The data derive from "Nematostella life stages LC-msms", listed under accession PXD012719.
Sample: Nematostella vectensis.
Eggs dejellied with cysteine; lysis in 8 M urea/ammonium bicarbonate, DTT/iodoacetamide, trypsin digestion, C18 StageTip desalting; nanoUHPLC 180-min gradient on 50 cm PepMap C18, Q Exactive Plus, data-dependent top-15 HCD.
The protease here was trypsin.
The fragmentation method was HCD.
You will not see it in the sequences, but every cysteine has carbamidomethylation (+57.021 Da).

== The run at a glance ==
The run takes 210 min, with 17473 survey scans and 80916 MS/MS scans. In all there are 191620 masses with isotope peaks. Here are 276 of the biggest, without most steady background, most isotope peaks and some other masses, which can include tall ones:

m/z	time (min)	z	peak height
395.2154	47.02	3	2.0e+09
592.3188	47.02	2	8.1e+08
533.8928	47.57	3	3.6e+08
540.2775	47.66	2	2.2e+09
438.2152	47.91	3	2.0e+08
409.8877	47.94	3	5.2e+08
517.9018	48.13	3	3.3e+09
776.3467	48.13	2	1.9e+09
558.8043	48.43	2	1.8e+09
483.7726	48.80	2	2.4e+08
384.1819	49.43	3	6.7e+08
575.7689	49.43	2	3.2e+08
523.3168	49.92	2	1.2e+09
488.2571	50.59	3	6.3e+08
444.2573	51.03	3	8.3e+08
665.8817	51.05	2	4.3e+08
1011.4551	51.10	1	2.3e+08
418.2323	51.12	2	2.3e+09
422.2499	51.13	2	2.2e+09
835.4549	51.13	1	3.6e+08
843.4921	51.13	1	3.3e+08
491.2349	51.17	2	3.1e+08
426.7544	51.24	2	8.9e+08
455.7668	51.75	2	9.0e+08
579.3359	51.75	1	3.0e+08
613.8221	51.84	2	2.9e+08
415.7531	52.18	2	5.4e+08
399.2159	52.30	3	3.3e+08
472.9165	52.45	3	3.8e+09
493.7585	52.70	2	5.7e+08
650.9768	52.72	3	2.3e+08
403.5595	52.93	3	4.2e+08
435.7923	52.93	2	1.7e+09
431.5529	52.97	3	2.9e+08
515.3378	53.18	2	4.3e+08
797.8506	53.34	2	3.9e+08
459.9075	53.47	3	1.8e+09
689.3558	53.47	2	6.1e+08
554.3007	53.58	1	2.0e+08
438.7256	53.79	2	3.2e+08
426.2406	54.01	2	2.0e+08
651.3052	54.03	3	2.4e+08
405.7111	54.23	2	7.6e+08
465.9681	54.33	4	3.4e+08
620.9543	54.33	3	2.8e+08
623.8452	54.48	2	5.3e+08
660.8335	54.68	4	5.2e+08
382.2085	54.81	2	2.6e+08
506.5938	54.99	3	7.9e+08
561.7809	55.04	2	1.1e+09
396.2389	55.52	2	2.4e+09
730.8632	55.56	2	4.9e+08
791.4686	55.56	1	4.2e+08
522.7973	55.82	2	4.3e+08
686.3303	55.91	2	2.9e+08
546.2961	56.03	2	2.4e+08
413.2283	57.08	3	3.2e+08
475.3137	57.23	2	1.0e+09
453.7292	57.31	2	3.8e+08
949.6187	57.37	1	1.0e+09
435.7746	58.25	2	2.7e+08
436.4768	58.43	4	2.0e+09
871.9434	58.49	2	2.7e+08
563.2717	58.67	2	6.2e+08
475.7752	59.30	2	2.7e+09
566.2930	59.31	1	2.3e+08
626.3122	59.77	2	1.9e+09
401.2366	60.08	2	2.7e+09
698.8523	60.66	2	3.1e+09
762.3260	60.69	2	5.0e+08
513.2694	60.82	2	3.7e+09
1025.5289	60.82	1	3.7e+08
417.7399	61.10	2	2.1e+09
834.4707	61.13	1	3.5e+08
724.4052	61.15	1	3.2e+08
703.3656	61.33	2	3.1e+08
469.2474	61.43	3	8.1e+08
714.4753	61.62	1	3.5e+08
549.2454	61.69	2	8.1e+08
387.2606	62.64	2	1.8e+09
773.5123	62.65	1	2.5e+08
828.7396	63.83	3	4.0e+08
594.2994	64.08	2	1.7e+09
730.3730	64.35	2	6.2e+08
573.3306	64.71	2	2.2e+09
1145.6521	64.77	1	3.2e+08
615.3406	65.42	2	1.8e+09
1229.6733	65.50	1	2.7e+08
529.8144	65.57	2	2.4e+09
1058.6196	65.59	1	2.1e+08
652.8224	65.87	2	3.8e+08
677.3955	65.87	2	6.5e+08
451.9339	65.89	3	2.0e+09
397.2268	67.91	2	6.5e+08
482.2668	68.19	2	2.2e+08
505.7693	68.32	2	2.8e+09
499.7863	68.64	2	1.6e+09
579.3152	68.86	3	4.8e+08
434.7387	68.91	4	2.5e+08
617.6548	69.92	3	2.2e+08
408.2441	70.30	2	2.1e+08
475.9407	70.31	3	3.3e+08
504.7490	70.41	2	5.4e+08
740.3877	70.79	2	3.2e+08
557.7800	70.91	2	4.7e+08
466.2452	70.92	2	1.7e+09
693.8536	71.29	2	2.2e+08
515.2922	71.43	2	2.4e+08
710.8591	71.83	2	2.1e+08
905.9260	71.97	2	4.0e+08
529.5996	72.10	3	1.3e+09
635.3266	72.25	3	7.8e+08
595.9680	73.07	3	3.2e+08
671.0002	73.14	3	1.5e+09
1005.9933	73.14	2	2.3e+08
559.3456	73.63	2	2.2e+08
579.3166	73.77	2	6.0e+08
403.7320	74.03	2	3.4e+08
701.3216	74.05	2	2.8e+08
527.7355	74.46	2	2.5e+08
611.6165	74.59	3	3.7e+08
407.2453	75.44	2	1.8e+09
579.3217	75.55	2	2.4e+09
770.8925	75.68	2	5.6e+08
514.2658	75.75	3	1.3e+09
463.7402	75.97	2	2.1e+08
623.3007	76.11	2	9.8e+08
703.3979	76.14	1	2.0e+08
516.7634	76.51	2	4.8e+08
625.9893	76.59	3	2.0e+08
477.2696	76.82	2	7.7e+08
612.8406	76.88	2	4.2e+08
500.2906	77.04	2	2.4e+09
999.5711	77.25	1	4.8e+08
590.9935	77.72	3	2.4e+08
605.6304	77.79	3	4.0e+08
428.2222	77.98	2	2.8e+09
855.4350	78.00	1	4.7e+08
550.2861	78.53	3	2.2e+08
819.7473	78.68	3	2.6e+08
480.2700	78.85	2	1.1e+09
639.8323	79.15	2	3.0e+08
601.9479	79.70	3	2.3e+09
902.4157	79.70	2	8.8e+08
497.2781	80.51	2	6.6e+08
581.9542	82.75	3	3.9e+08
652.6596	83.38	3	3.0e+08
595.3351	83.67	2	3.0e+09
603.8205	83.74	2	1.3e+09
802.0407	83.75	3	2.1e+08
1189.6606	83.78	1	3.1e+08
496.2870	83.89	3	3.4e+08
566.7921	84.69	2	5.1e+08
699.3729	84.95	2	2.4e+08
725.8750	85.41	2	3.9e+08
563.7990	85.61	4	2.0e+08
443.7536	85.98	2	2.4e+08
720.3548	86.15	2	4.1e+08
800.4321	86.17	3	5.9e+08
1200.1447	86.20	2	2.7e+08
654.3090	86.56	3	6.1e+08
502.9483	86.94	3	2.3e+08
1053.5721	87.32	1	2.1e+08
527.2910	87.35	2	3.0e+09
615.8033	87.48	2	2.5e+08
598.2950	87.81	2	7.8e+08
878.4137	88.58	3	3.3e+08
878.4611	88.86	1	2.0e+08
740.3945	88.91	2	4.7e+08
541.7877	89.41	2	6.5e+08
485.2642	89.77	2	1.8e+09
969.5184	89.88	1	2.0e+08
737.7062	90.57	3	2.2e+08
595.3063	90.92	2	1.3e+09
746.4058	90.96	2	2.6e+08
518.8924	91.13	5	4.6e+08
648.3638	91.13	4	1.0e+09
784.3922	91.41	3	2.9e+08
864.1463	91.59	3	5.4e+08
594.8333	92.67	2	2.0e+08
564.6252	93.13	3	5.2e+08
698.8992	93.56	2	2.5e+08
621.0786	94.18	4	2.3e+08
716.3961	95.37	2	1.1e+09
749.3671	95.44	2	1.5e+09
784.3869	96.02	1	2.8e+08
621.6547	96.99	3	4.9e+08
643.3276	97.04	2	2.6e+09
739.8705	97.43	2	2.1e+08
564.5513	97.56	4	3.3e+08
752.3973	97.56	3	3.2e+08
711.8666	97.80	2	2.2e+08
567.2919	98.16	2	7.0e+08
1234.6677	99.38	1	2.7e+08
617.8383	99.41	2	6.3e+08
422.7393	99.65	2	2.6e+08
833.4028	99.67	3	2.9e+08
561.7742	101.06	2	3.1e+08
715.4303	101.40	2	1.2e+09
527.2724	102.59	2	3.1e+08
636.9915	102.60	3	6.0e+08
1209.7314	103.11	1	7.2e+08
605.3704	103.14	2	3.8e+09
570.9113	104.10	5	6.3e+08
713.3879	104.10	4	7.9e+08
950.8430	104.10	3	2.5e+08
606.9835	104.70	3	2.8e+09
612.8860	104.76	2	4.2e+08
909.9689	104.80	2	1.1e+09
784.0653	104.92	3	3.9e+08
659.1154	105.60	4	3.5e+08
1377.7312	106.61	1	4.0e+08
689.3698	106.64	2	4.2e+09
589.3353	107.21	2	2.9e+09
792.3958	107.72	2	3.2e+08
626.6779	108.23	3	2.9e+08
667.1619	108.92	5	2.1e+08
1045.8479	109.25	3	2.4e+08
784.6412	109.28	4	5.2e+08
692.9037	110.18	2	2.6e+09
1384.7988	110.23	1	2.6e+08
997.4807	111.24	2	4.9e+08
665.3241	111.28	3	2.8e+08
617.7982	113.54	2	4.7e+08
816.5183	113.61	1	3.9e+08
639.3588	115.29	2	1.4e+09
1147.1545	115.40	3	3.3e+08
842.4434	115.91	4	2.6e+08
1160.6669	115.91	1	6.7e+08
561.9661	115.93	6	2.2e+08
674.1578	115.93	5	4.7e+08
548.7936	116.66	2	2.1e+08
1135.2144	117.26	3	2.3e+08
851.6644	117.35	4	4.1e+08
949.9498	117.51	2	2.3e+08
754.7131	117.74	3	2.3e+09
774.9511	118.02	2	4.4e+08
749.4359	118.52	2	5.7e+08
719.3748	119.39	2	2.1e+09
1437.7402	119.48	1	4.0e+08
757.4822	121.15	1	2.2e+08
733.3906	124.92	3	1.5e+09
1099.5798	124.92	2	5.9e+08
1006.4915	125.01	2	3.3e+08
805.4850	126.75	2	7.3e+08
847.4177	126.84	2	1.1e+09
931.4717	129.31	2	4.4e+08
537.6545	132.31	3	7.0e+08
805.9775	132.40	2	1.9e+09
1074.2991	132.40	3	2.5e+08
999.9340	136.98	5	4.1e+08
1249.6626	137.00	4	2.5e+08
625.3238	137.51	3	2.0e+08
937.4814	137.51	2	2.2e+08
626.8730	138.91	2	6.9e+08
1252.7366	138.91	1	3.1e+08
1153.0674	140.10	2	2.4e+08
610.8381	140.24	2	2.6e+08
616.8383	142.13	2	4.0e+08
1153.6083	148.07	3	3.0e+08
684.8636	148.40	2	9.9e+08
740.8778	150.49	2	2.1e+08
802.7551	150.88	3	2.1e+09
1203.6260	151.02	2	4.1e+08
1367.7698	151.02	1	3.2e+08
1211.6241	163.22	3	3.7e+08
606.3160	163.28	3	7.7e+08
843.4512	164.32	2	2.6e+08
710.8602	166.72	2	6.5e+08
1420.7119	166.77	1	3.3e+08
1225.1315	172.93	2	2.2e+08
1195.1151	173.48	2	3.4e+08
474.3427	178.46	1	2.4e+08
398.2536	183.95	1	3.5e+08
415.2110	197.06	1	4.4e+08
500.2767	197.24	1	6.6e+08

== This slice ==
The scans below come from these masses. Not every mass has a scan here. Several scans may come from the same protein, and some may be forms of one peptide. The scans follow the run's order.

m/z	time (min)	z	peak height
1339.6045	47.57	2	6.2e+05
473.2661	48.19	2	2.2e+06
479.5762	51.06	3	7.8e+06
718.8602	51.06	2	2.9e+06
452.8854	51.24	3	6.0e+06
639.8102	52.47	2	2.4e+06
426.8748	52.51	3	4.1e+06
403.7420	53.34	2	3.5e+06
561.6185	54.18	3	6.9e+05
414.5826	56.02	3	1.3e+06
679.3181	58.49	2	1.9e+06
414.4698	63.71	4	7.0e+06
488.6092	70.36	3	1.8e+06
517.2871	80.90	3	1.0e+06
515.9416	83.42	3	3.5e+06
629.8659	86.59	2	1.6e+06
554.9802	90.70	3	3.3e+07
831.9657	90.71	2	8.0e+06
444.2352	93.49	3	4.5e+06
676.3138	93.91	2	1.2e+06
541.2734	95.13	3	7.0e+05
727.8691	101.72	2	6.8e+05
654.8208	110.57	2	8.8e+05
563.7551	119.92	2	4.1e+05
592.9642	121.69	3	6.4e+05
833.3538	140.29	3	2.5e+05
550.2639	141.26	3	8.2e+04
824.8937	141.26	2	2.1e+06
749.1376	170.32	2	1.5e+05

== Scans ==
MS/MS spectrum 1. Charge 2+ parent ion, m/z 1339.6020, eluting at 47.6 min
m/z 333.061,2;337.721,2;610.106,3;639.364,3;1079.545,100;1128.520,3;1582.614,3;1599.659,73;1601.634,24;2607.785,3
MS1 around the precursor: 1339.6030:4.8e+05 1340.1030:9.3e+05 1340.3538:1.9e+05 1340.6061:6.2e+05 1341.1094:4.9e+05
Leading candidate: not identified

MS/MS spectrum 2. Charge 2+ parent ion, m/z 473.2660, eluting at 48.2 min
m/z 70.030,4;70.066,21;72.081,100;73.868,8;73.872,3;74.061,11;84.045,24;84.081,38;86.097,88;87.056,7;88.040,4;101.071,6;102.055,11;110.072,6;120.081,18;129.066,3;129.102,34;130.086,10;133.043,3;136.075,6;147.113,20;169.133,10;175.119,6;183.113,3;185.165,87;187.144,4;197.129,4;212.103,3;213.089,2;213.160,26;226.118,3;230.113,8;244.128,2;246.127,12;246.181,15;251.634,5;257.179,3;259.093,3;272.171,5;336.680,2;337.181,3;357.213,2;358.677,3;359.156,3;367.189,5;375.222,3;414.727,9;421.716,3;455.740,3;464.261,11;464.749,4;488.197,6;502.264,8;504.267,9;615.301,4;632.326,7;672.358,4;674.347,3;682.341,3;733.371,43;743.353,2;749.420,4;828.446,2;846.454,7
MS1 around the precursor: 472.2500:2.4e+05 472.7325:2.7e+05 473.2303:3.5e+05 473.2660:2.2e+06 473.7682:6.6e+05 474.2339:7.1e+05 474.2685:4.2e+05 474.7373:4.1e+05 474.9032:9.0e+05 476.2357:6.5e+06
Leading candidate: VLTQEEVK
Confidence in the match: firm
Other contenders: n/a
Fragment matches:
72.081  imm(V)
74.061  imm(T)
84.045  imm(E-H2O)
84.081  imm(K-NH3)
86.097  imm(L/I)
101.071  imm(Q)
102.055  imm(E)
129.102  y1-H2O
130.086  y1-NH3
147.113  y1
185.165  a2
212.103  internal TQ-H2O
213.160  b2
230.113  internal TQ
246.181  y2
259.093  internal EE
357.213  y3-H2O
358.677  y6-NH3^2+
359.156  internal TQE
367.189  y6^2+
375.222  y3
414.727  y7-H2O^2+
464.261  prec-H2O^2+
464.749  prec-NH3^2+
488.197  internal TQEE
504.267  y4
615.301  y5-NH3
632.326  y5
682.341  b6-H2O
733.371  y6
828.446  y7-H2O
846.454  y7

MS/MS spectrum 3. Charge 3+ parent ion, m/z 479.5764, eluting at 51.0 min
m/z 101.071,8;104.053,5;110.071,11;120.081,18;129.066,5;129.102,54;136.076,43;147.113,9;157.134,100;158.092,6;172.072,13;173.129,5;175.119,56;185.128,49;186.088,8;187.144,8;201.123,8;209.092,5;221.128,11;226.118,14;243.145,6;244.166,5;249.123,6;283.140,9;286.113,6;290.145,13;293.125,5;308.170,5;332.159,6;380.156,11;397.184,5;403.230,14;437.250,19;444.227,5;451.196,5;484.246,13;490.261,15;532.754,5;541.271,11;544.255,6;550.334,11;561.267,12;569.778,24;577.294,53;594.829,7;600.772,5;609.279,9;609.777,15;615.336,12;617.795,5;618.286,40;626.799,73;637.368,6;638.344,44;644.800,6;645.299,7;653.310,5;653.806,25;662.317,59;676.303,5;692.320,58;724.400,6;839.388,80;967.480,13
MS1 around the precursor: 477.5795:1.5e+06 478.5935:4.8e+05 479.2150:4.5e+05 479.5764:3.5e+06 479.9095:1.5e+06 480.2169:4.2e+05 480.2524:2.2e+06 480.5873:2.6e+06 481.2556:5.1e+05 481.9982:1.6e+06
Leading candidate: LANGNKFDSSLDR
Confidence in the match: firm
Other contenders: n/a
Fragment matches:
120.081  imm(F)
157.134  a2
158.092  y1-NH3
172.072  internal NG
173.129  internal SL-CO
175.119  y1
185.128  b2
186.088  internal AN
201.123  internal SL
243.145  internal NK
286.113  internal NGN
290.145  y2
403.230  y3
484.246  y8^2+
490.261  y4
532.754  y9-NH3^2+
541.271  y9^2+
561.267  y10-NH3^2+
569.778  y10^2+
577.294  y5
617.795  y11-H2O^2+
618.286  y11-NH3^2+
626.799  y11^2+
653.310  y12-H2O^2+
653.806  y12-NH3^2+
662.317  y12^2+
692.320  y6
839.388  y7
967.480  y8

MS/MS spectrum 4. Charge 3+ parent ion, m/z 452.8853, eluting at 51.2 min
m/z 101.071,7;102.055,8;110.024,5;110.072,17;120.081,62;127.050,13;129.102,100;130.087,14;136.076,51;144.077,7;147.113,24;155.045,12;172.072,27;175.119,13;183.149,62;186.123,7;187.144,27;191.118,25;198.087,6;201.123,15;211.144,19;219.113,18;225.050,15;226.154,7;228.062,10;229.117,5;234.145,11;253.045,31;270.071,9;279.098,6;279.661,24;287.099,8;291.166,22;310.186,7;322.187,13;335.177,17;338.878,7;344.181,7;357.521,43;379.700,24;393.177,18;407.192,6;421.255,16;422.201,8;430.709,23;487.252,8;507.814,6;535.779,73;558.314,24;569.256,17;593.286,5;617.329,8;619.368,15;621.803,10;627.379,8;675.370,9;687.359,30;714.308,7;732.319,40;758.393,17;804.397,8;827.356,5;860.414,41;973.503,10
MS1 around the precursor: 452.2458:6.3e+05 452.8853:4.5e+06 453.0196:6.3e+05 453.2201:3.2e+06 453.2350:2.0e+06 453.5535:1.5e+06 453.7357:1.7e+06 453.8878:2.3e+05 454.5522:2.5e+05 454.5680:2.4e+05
Leading candidate: NGDPIKYDYGSK
Confidence in the match: firm
Other contenders: n/a
Fragment matches:
129.102  y1-H2O
130.087  y1-NH3
136.076  imm(Y)
144.077  a2
147.113  y1
155.045  b2-NH3
172.072  b2
234.145  y2
270.071  b3-NH3
287.099  b3
291.166  y3
357.521  y9^3+
407.192  internal KYD
422.201  y7-NH3^2+
430.709  y7^2+
487.252  y8^2+
535.779  y9^2+
569.256  y5
617.329  internal PIKYD
621.803  y11^2+
714.308  y6-H2O
732.319  y6
860.414  y7
973.503  y8

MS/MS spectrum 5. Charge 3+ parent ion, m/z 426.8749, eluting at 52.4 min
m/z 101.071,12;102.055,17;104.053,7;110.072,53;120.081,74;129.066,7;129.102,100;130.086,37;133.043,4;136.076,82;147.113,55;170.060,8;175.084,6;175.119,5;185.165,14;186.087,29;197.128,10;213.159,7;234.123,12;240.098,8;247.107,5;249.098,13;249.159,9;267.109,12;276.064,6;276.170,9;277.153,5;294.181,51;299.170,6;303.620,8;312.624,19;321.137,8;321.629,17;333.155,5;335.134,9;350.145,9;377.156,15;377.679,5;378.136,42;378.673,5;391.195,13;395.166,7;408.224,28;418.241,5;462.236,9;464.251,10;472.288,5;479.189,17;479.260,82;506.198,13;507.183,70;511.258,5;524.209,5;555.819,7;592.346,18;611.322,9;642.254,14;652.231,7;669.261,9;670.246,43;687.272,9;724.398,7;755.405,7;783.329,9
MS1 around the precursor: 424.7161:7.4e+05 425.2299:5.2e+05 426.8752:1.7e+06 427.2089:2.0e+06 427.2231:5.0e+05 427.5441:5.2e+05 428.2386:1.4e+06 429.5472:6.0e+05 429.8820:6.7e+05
Leading candidate: QEHEYIANFK
Confidence in the match: firm
Other contenders: n/a
Fragment matches:
101.071  a1
102.055  imm(E)
110.072  imm(H)
120.081  imm(F)
129.102  y1-H2O
130.086  y1-NH3
136.076  imm(Y)
147.113  y1
186.087  internal AN
240.098  b2-H2O
249.098  internal EH-H2O
267.109  internal EH
276.170  y2-H2O
277.153  y2-NH3
294.181  y2
299.170  internal IAN
333.155  internal ANF
335.134  b5-H2O^2+
377.156  b3-H2O
378.136  b3-NH3
391.195  y3-NH3
395.166  b3
408.224  y3
462.236  y4-NH3
479.260  y4
506.198  b4-H2O
507.183  b4-NH3
511.258  y8^2+
524.209  b4
592.346  y5
669.261  b5-H2O
670.246  b5-NH3
687.272  b5
755.405  y6
783.329  b6-NH3

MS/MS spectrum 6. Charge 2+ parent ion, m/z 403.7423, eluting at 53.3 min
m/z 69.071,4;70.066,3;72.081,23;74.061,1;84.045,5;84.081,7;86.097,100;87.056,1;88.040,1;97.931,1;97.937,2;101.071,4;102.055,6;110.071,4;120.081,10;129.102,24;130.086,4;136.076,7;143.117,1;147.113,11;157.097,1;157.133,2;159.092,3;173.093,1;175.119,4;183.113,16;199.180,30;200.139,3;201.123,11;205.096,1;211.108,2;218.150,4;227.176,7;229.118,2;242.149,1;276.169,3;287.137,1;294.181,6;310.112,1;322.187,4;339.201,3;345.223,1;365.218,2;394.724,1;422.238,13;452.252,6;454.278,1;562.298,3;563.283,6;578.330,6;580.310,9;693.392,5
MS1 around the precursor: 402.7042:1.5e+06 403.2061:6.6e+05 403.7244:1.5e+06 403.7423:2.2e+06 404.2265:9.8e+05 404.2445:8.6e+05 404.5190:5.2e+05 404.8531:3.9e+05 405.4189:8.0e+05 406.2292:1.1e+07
Leading candidate: ILQSAFK
Confidence in the match: firm
Other contenders: n/a
Fragment matches:
84.045  imm(Q-NH3)
84.081  imm(K-NH3)
86.097  imm(L/I)
101.071  imm(Q)
120.081  imm(F)
129.102  y1-H2O
130.086  y1-NH3
147.113  y1
199.180  a2
227.176  b2
242.149  internal LQ
276.169  y2-H2O
287.137  internal QSA
294.181  y2
365.218  y3
452.252  y4
562.298  y5-H2O
563.283  y5-NH3
580.310  y5
693.392  y6

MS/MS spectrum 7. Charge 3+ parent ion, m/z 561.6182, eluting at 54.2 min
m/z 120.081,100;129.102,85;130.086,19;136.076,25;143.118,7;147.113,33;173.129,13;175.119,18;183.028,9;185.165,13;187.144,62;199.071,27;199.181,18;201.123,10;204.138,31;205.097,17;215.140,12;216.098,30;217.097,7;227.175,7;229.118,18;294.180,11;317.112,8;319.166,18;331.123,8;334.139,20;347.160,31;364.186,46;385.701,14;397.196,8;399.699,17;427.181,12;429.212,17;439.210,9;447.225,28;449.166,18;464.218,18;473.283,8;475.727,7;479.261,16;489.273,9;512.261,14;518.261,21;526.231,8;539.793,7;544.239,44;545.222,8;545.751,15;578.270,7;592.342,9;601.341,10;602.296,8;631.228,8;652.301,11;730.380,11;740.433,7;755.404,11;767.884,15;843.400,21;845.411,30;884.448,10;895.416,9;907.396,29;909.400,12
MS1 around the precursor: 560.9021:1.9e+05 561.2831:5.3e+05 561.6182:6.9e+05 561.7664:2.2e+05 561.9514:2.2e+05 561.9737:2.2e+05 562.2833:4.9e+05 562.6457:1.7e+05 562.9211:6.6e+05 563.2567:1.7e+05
Leading candidate: FGAKQEHEYIANFK isolated at M+1
Confidence in the match: firm
Other contenders: n/a
Fragment matches:
120.081  imm(F)
129.102  y1-H2O
130.086  y1-NH3
136.076  imm(Y)
147.113  y1
205.097  b2
294.180  y2
399.699  b7^2+
464.218  b8^2+
479.261  y4
512.261  y13^3+
545.751  b9^2+
592.342  y5
602.296  b10^2+
755.404  y6
767.884  y13^2+
884.448  y7

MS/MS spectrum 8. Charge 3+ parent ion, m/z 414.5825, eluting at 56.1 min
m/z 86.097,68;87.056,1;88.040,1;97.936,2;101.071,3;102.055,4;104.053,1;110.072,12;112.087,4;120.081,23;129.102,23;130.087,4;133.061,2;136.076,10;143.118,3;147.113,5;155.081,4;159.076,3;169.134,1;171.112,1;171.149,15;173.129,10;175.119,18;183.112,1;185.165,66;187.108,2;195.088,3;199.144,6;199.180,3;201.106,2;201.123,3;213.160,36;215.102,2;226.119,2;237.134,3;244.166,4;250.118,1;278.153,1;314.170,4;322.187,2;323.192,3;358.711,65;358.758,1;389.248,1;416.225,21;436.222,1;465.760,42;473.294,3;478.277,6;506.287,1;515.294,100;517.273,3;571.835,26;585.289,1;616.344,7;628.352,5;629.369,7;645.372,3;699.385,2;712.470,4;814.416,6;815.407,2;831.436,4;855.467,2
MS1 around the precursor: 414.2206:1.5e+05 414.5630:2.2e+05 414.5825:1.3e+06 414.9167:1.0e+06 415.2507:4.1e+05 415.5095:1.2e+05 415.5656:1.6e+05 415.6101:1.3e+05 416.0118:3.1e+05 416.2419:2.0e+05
Leading candidate: VLVVDAGGSLRR
Confidence in the match: firm
Other contenders: n/a
Fragment matches:
86.097  imm(L/I)
88.040  imm(D)
112.087  imm(R-NH3)
171.149  internal VV-CO
173.129  internal SL-CO
175.119  y1
183.112  internal SL-H2O
185.165  a2
187.108  internal VD-CO
199.144  internal VV
201.123  internal SL
213.160  b2
215.102  internal VD
314.170  internal VVD
323.192  y6^2+
358.711  y7^2+
416.225  y8^2+
465.760  y9^2+
506.287  y10-H2O^2+
515.294  y10^2+
571.835  y11^2+
628.352  y6-NH3
645.372  y6
699.385  y7-NH3
814.416  y8-NH3
831.436  y8

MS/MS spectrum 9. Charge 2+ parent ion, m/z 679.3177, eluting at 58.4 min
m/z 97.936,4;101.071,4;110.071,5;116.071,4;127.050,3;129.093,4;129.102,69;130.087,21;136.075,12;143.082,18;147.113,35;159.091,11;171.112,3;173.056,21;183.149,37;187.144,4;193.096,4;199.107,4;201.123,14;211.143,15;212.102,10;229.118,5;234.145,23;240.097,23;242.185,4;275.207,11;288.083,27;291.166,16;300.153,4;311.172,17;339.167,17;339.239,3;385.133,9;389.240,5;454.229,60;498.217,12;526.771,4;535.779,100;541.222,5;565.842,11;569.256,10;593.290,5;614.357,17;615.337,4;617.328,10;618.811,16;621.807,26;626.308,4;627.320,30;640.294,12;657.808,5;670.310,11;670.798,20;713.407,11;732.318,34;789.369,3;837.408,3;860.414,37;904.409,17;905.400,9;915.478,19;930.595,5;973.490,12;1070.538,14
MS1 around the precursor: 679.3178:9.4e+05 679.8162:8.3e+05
Against scan 4, this peptide measures about 0.99 Da heavier. Recurring here: that scan's y2, y3, y5, y6, y7, y8, y9^2+ and y11^2+. Shifted by that mass: scan 4's b2 to 173.056, b3 to 288.083.
Leading candidate: N[+0.9840]GDPIKYDYGSK
Confidence in the match: firm
Other contenders: n/a
Fragment matches:
129.102  y1-H2O
130.087  y1-NH3
136.075  imm(Y)
147.113  y1
173.056  b2
183.149  internal PI-CO
211.143  internal PI
234.145  y2
242.185  internal IK
288.083  b3
291.166  y3
339.239  internal PIK
385.133  b4
454.229  y4
498.217  b5
526.771  y9-H2O^2+
535.779  y9^2+
569.256  y5
593.290  y10^2+
617.328  internal PIKYD
621.807  y11^2+
626.308  b6
670.310  prec-H2O^2+
670.798  prec-NH3^2+
732.318  y6
789.369  b7
860.414  y7
904.409  b8
973.490  y8
1070.538  y9

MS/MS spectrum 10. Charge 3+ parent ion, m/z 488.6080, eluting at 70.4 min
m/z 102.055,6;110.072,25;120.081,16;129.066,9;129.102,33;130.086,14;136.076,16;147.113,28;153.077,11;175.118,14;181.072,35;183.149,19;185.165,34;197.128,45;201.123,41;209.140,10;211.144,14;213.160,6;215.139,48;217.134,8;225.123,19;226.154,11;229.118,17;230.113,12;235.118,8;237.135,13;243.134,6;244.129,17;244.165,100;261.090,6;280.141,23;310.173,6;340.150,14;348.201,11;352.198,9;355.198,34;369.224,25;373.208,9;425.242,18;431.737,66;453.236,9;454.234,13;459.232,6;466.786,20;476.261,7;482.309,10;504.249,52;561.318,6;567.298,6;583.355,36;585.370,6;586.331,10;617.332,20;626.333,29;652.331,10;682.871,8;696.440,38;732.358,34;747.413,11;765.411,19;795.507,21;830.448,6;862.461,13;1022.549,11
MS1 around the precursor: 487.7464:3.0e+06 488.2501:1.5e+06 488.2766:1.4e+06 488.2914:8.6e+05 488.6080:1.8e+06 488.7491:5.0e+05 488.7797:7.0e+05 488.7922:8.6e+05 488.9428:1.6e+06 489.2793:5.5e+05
Compared with scan 2, this peptide measures about 518.28 Da heavier. Recurring here: scan 2's b2 and y1. Shifted by that mass, divided by the ion's charge: scan 2's y4 to 1022.549 (y8 here), y6^2+ to 626.333 (y10^2+ here).
Leading candidate: VLTQEEVKNYLK
Confidence in the match: good
Other contenders: n/a
Fragment matches:
102.055  imm(E)
129.102  y1-H2O
130.086  y1-NH3
136.076  imm(Y)
147.113  y1
185.165  a2
213.160  b2
425.242  b4-NH3
567.298  y9-NH3^2+
617.332  y10-H2O^2+
626.333  y10^2+
682.871  y11^2+
1022.549  y8

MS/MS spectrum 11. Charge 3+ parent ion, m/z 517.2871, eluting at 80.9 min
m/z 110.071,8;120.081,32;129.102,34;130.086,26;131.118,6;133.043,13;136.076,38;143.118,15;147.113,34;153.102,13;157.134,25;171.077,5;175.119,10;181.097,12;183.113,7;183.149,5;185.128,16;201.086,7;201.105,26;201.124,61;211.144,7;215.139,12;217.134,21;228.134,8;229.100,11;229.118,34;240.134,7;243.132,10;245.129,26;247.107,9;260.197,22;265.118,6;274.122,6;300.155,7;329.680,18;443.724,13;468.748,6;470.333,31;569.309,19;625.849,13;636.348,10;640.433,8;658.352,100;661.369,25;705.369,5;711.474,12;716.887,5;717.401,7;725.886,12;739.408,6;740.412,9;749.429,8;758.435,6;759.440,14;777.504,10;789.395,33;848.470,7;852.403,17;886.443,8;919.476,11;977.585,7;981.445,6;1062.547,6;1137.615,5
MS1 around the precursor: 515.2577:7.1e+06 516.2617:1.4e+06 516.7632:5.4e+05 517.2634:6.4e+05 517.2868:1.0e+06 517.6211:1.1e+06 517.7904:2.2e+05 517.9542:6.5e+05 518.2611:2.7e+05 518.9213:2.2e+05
Leading candidate: VEALCAEHGIPLLK
Confidence in the match: firm
Other contenders: n/a
Fragment matches:
110.071  imm(H)
129.102  y1-H2O
130.086  y1-NH3
133.043  imm(C(cam))
147.113  y1
201.124  a2
229.118  b2
260.197  y2
300.155  b3
470.333  y4
569.309  y10^2+
625.849  y11^2+
640.433  y6
661.369  y12^2+
716.887  y13-H2O^2+
725.886  y13^2+
777.504  y7
977.585  y9
1137.615  y10

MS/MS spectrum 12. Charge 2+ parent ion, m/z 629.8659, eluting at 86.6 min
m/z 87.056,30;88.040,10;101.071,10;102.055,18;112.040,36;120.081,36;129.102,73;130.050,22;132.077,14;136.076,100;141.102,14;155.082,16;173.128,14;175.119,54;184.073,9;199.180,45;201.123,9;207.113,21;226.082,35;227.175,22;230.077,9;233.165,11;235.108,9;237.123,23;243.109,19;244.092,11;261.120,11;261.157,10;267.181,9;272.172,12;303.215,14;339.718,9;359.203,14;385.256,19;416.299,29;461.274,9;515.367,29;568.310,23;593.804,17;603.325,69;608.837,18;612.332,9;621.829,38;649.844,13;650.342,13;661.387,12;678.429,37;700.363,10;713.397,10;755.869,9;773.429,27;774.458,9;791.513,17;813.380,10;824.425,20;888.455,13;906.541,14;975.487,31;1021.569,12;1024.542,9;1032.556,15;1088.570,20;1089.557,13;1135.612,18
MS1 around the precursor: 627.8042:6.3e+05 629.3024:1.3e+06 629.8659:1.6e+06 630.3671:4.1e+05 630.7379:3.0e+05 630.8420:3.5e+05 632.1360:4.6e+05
Leading candidate: ILEEISITVNK
Confidence in the match: good
Other contenders: n/a
Fragment matches:
87.056  imm(N)
102.055  imm(E)
129.102  y1-H2O
199.180  a2
227.175  b2
261.157  y2
461.274  y4
661.387  y6
774.458  y7
1032.556  y9

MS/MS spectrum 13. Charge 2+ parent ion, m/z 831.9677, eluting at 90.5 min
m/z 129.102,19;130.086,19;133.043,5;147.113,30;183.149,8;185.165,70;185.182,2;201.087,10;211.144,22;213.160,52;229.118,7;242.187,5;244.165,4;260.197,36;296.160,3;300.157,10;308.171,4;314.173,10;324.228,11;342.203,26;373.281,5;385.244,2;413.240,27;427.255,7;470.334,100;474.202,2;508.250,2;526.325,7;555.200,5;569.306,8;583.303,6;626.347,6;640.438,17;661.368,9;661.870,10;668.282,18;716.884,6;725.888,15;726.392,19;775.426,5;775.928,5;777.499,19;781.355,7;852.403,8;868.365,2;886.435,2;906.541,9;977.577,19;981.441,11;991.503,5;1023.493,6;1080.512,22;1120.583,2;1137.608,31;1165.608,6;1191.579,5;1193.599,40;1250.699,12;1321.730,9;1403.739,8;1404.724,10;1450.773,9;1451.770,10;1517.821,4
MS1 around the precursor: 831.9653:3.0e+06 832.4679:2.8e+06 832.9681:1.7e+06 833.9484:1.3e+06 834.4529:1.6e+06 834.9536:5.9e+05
Compared with scan 11, the neutral mass is about 113.08 Da heavier. Shared peaks include scan 11's y4, y6, y7, y9, y10, y10^2+, y12^2+ and y13^2+. Moved by the same mass: that scan's b2 to 342.203 (b3 here), b3 to 413.240 (b4 here).
Leading candidate: LVEALCAEHGIPLLK
Confidence in the match: firm
Other contenders: n/a
Fragment matches:
129.102  y1-H2O
130.086  y1-NH3
133.043  imm(C(cam))
147.113  y1
183.149  internal IP-CO
185.165  a2
201.087  internal EA
211.144  internal IP
213.160  b2
229.118  internal VE
242.187  y2-H2O
260.197  y2
296.160  internal EAL-H2O
300.157  internal VEA
308.171  internal HGI
314.173  internal EAL
324.228  internal IPL
342.203  b3
373.281  y3
385.244  a4
413.240  b4
470.334  y4
474.202  internal EALC
526.325  b5
569.306  y10^2+
640.438  y6
661.368  y12^2+
661.870  y12^2+ iso1
716.884  y13-H2O^2+
725.888  y13^2+
726.392  y13^2+ iso1
775.426  y14^2+
775.928  y14^2+ iso1
777.499  y7
886.435  b8
906.541  y8
977.577  y9
1023.493  b9
1080.512  b10
1120.583  y10-NH3
1137.608  y10
1165.608  a11
1193.599  b11
1250.699  y11
1321.730  y12
1403.739  b13
1450.773  y13
1451.770  y13 iso1

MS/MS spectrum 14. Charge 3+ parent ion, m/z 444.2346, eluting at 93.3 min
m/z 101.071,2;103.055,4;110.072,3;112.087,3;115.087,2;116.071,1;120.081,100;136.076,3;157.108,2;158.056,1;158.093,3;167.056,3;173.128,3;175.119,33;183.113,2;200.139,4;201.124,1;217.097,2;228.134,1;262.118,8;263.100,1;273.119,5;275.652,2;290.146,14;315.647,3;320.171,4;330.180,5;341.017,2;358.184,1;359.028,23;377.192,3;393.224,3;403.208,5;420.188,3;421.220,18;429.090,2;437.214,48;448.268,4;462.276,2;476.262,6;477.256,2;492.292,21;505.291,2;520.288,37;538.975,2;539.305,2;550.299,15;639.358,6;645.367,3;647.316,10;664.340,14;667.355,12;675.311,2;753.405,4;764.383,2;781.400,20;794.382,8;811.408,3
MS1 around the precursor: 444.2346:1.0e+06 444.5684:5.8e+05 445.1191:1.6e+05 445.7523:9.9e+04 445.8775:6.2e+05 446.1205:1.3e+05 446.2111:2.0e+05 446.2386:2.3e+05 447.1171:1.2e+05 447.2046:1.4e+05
Leading candidate: RYTVFNLFDR
Confidence in the match: fair
Other contenders: n/a
Fragment matches:
112.087  imm(R-NH3)
120.081  imm(F)
136.076  imm(Y)
157.108  y1-H2O
158.093  y1-NH3
173.128  internal TV-CO
175.119  y1
183.113  internal TV-H2O
200.139  internal NL-CO
201.124  internal TV
228.134  internal NL
262.118  internal FN
263.100  internal FD
273.119  y2-NH3
275.652  y4^2+
290.146  y2
320.171  b2
393.224  a3
403.208  b3-H2O
420.188  y3-NH3
421.220  b3
437.214  y3
492.292  a4
520.288  b4
550.299  y4
639.358  a5
647.316  y5-NH3
664.340  y5
667.355  b5
753.405  a6
781.400  b6
794.382  y6-NH3
811.408  y6

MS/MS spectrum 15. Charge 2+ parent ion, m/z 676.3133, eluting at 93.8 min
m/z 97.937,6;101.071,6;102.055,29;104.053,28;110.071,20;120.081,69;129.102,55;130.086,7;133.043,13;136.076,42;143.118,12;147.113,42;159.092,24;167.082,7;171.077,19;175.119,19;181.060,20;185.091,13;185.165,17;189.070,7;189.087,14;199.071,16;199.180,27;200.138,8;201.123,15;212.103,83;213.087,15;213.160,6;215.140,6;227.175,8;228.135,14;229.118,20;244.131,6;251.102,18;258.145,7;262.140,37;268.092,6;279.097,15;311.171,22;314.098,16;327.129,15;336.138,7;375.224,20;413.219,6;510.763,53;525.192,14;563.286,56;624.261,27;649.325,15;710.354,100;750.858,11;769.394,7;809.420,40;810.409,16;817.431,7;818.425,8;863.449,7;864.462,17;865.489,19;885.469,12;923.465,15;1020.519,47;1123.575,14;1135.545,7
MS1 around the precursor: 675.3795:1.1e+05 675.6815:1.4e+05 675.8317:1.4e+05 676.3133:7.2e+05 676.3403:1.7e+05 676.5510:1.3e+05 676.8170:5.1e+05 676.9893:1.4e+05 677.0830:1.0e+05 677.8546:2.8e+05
Leading candidate: ESDPNVFGMIDK
Confidence in the match: firm
Other contenders: n/a
Fragment matches:
102.055  a1
104.053  imm(M)
120.081  imm(F)
129.102  y1-H2O
130.086  y1-NH3
147.113  y1
185.091  internal DP-CO
189.070  internal GM
189.087  a2
199.071  b2-H2O
201.123  internal ID-CO
212.103  internal PN
213.087  internal DP
229.118  internal ID
244.131  y2-H2O
262.140  y2
311.171  internal PNV
314.098  b3-H2O
327.129  internal DPN
336.138  internal FGM
375.224  y3
510.763  y9^2+
525.192  b5-H2O
563.286  y5
624.261  b6-H2O
710.354  y6
809.420  y7
923.465  y8
1020.519  y9
1135.545  y10

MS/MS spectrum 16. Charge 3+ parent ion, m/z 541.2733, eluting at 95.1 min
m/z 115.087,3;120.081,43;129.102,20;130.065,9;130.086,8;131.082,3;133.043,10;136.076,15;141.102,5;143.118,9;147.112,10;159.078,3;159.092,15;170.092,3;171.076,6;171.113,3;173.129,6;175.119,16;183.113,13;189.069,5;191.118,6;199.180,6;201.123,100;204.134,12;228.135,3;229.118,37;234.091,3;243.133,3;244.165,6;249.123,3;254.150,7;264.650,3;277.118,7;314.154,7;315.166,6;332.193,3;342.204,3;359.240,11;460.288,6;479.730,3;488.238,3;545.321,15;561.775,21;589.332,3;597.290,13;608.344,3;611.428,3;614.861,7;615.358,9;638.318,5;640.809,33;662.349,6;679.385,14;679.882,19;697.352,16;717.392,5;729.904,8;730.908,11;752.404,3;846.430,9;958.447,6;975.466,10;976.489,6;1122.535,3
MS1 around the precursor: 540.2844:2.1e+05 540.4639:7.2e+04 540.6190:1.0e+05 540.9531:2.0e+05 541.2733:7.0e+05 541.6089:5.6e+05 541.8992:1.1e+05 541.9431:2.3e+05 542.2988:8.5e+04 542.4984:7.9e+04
Leading candidate: DLLSAFEEQEKQGK
Confidence in the match: firm
Other contenders: n/a
Fragment matches:
120.081  imm(F)
129.102  y1-H2O
130.086  y1-NH3
131.082  internal SA-CO
147.112  y1
159.078  internal SA
201.123  a2
204.134  y2
229.118  b2
249.123  internal FE-CO
277.118  internal FE
315.166  y3-NH3
332.193  y3
342.204  b3
460.288  y4
479.730  y8-NH3^2+
488.238  y8^2+
561.775  y9^2+
589.332  y5
597.290  y10^2+
640.809  y11^2+
697.352  y12^2+
717.392  y6
846.430  y7
958.447  y8-NH3
975.466  y8
1122.535  y9

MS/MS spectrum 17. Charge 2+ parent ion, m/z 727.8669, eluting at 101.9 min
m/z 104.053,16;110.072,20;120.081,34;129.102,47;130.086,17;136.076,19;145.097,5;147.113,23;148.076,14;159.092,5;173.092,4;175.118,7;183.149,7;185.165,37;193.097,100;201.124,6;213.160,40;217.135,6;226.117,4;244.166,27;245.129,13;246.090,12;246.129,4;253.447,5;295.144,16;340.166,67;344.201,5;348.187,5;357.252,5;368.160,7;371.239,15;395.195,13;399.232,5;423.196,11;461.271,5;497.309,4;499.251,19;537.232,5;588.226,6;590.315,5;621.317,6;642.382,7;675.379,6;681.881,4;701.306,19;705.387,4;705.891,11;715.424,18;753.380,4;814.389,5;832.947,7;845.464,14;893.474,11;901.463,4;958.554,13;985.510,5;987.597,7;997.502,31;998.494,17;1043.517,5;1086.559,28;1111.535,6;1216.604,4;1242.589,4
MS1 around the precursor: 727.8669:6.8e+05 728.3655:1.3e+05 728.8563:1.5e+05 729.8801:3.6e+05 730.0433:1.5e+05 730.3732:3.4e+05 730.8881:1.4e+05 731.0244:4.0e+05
Leading candidate: VLMNPFYEINSK
Confidence in the match: good
Other contenders: n/a
Fragment matches:
104.053  imm(M)
120.081  imm(F)
129.102  y1-H2O
130.086  y1-NH3
136.076  imm(Y)
147.113  y1
185.165  a2
213.160  b2
344.201  b3
348.187  y3
461.271  y4
499.251  y8^2+
537.232  internal PFYE
590.315  y5
753.380  y6
997.502  y8
1111.535  y9
1242.589  y10

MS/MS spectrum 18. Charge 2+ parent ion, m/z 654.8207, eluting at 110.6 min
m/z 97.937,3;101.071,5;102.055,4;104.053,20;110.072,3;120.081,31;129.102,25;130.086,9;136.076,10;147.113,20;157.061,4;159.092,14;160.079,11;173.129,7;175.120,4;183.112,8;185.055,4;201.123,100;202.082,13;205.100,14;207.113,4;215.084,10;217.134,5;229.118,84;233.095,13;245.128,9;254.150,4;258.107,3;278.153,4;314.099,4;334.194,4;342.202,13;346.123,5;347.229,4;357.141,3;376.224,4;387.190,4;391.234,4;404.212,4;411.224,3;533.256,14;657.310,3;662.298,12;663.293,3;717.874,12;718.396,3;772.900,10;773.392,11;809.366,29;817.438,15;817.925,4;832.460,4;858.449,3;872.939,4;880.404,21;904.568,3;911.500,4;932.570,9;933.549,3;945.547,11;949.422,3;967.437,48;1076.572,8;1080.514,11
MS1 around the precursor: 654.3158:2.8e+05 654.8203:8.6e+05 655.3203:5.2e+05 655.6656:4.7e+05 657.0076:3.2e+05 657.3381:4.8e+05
Against scan 16, this peptide measures about 313.17 Da lighter. Recurring here: scan 16's b2, b3 and y1. Moved by the same mass: that scan's y6 to 404.212 (y3 here), y7 to 533.256 (y4 here), y8 to 662.298 (y5 here), y9 to 809.366 (y6 here).
Leading candidate: DLLSAFEEQEK
Confidence in the match: firm
Other contenders: n/a
Fragment matches:
101.071  imm(Q)
102.055  imm(E)
120.081  imm(F)
129.102  y1-H2O
130.086  y1-NH3
147.113  y1
201.123  a2
229.118  b2
258.107  internal EQ
342.202  b3
387.190  y3-NH3
404.212  y3
411.224  b4-H2O
533.256  y4
662.298  y5
809.366  y6
880.404  y7
949.422  y8-H2O
967.437  y8
1080.514  y9

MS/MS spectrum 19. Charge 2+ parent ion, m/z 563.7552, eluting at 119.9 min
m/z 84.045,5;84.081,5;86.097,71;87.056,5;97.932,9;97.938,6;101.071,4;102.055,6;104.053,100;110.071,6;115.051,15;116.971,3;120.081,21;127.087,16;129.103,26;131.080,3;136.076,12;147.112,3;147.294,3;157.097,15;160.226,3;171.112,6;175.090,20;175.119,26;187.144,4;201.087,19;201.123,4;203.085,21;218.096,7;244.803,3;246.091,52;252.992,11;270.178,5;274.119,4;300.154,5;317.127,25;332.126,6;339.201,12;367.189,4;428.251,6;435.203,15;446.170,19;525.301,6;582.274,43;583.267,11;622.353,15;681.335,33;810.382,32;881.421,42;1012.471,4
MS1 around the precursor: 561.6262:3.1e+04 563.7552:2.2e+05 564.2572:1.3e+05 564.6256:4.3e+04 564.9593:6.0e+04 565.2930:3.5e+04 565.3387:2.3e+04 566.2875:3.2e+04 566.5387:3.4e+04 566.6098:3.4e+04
Leading candidate: [+43.0058]-AMAEVFMER
Confidence in the match: good
Other contenders: n/a
Fragment matches:
84.045  imm(E-H2O)
87.056  a1
102.055  imm(E)
104.053  imm(M)
115.051  b1
120.081  imm(F)
175.090  internal MA-CO
175.119  y1
201.087  internal AE
203.085  internal MA
218.096  a2
246.091  b2
300.154  internal AEV
317.127  b3
332.126  internal MAE
435.203  y3
446.170  b4
582.274  y4
681.335  y5
810.382  y6
881.421  y7
1012.471  y8

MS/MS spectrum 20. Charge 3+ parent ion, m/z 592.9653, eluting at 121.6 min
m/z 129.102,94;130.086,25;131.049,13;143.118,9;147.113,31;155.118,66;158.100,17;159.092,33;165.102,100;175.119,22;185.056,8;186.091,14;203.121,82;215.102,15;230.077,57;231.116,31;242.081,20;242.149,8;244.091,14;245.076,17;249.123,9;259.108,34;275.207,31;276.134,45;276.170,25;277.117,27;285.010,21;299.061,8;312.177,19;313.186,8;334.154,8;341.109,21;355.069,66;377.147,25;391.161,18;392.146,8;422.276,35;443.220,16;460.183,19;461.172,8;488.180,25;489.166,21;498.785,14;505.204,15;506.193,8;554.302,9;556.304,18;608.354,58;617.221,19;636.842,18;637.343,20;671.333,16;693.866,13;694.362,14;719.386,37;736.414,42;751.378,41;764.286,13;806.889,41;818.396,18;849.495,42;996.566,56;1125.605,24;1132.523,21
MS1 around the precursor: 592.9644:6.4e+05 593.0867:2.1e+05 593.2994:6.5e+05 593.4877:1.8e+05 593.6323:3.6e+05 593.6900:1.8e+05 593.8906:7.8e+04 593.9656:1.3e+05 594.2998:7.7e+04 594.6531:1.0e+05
Leading candidate: FQDNFEFLQWFKK
Confidence in the match: firm
Other contenders: n/a
Fragment matches:
129.102  y1-H2O
130.086  y1-NH3
147.113  y1
159.092  imm(W)
230.077  internal DN
242.149  internal LQ
244.091  internal QD
249.123  internal FE-CO
259.108  b2-NH3
275.207  y2
276.134  b2
276.170  internal FK
277.117  internal FE
334.154  internal WF
377.147  internal DNF
391.161  b3
422.276  y3
488.180  b4-NH3
498.785  y7^2+
505.204  b4
554.302  y8-H2O^2+
608.354  y4
636.842  y9^2+
637.343  y9^2+ iso1
693.866  y10^2+
694.362  y10^2+ iso1
719.386  y5-NH3
736.414  y5
751.378  y11^2+
764.286  b6-NH3
806.889  b12-H2O^2+
849.495  y6
996.566  y7
1125.605  y8

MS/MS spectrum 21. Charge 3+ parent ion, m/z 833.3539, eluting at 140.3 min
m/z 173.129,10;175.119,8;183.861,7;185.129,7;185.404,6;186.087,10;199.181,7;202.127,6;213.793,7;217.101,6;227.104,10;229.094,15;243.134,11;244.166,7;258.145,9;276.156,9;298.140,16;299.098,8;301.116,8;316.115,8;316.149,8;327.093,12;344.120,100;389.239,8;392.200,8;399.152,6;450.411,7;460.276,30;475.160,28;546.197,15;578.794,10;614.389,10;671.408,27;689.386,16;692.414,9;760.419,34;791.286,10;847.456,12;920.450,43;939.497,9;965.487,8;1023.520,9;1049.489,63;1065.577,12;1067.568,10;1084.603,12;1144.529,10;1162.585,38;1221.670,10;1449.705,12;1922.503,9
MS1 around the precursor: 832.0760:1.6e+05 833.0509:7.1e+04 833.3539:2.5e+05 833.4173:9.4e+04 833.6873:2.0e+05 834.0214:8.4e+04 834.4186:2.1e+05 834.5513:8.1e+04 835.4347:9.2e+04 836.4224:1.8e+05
Leading candidate: [+43.0058]-NADMAEDMQTDAIECATQALEK
Confidence in the match: good
Other contenders: n/a
Fragment matches:
185.129  internal AI
229.094  b2
243.134  internal IE
258.145  y2-H2O
276.156  y2
316.115  internal AED
327.093  b3-NH3
344.120  b3
389.239  y3
460.276  y4
475.160  b4
546.197  b5
689.386  y6
760.419  y7
920.450  y8
1049.489  y9
1162.585  y10

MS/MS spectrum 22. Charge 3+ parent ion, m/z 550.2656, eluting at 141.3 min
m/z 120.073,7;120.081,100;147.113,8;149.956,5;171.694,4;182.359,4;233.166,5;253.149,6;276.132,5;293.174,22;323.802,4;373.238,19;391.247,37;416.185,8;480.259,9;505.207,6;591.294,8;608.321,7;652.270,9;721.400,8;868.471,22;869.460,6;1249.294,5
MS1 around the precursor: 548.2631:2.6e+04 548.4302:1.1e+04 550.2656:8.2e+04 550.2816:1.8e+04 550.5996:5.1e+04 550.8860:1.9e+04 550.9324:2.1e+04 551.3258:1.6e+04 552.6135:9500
Relative to scan 20, this peptide measures about 128.10 Da lighter. Shared peaks include that scan's b2, b4 and y1. Moved by the same mass: scan 20's y4 to 480.259 (y3 here), y5 to 608.321 (y4 here), y6 to 721.400 (y5 here), y7 to 868.471 (y6 here).
Leading candidate: FQDNFEFLQWFK
Confidence in the match: firm
Other contenders: n/a
Fragment matches:
120.081  imm(F)
147.113  y1
276.132  b2
480.259  y3
505.207  b4
591.294  y4-NH3
608.321  y4
652.270  b5
721.400  y5
868.471  y6

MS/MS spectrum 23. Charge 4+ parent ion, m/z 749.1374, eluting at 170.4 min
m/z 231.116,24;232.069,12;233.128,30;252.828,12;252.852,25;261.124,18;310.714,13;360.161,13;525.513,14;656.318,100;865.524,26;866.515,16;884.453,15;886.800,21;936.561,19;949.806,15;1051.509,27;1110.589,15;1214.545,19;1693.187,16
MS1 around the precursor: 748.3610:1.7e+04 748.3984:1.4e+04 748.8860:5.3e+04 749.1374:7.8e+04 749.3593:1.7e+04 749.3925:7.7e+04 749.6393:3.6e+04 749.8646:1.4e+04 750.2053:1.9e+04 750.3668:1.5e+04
Leading candidate: unknown

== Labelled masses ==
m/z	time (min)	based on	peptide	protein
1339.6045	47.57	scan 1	no label	-
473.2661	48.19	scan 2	VLTQEEVK	peptidylprolyl isomerase (A7RLX5)
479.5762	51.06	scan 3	LANGNKFDSSLDR	peptidylprolyl isomerase (A7RLX5)
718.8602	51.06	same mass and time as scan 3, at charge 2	LANGNKFDSSLDR	peptidylprolyl isomerase (A7RLX5)
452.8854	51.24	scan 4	NGDPIKYDYGSK	Serine hydroxymethyltransferase (A7SS63)
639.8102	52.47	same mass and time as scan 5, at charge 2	QEHEYIANFK	Microtubule-associated protein RP/EB family member 1 (A7RFB4)
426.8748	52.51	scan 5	QEHEYIANFK	Microtubule-associated protein RP/EB family member 1 (A7RFB4)
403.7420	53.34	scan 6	ILQSAFK	Microtubule-associated protein RP/EB family member 1 (A7RFB4)
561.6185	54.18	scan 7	FGAKQEHEYIANFK isolated at M+1	Microtubule-associated protein RP/EB family member 1 (A7RFB4)
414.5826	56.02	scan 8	VLVVDAGGSLRR	4-hydroxy-4-methyl-2-oxoglutarate aldolase (A7STJ3)
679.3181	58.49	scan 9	N[+0.9840]GDPIKYDYGSK	Serine hydroxymethyltransferase (A7SS63)
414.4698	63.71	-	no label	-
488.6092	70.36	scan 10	VLTQEEVKNYLK	peptidylprolyl isomerase (A7RLX5)
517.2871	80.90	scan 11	VEALCAEHGIPLLK	40S ribosomal protein S12 (A7SK96)
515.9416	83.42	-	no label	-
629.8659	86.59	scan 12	ILEEISITVNK	Serine hydroxymethyltransferase (A7SS63)
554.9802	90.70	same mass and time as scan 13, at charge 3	LVEALCAEHGIPLLK	40S ribosomal protein S12 (A7SK96)
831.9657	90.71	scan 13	LVEALCAEHGIPLLK	40S ribosomal protein S12 (A7SK96)
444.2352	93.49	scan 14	RYTVFNLFDR (uncertain)	-
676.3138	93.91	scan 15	ESDPNVFGMIDK	peptidylprolyl isomerase (A7RLX5)
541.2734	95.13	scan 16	DLLSAFEEQEKQGK	Citramalyl-CoA lyase, mitochondrial (A7RLV7)
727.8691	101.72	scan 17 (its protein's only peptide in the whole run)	VLMNPFYEINSK	v1g94938 (rests on one peptide)
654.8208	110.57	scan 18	DLLSAFEEQEK	Citramalyl-CoA lyase, mitochondrial (A7RLV7)
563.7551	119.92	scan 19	[+43.0058]-AMAEVFMER	Serine hydroxymethyltransferase (A7SS63)
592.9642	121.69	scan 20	FQDNFEFLQWFKK	Microtubule-associated protein RP/EB family member 1 (A7RFB4)
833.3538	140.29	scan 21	[+43.0058]-NADMAEDMQTDAIECATQALEK	Dynein light chain (A7RVI5)
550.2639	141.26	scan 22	FQDNFEFLQWFK	Microtubule-associated protein RP/EB family member 1 (A7RFB4)
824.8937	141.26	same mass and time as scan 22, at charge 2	FQDNFEFLQWFK	Microtubule-associated protein RP/EB family member 1 (A7RFB4)
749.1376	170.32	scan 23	no label	-

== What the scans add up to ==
- Scans 2, 3, 10 and 15: 4 peptides of peptidylprolyl isomerase (NEMVEDRAFT_v1g236459, A7RLX5). These scans cover residues 56-68, 137-148 and 153-164 of its 209 residues.
- Scans 4, 9, 12 and 19: 3 peptides of Serine hydroxymethyltransferase (NEMVEDRAFT_v1g129467, A7SS63). These scans cover residues 269-280, 326-334 and 365-375 of its 470 residues.
- Scans 5, 6, 7, 20 and 22: 5 peptides of Microtubule-associated protein RP/EB family member 1 (NEMVEDRAFT_v1g196354, A7RFB4). These scans cover residues 63-83 and 101-113 of its 211 residues.
- Scans 11 and 13: 2 peptides of 40S ribosomal protein S12 (NEMVEDRAFT_v1g171532, A7SK96). These scans cover residues 71-85 of its 141 residues.
- Scans 16 and 18: 2 peptides of Citramalyl-CoA lyase, mitochondrial (NEMVEDRAFT_v1g179528, A7RLV7). These scans cover residues 242-255 of its 285 residues.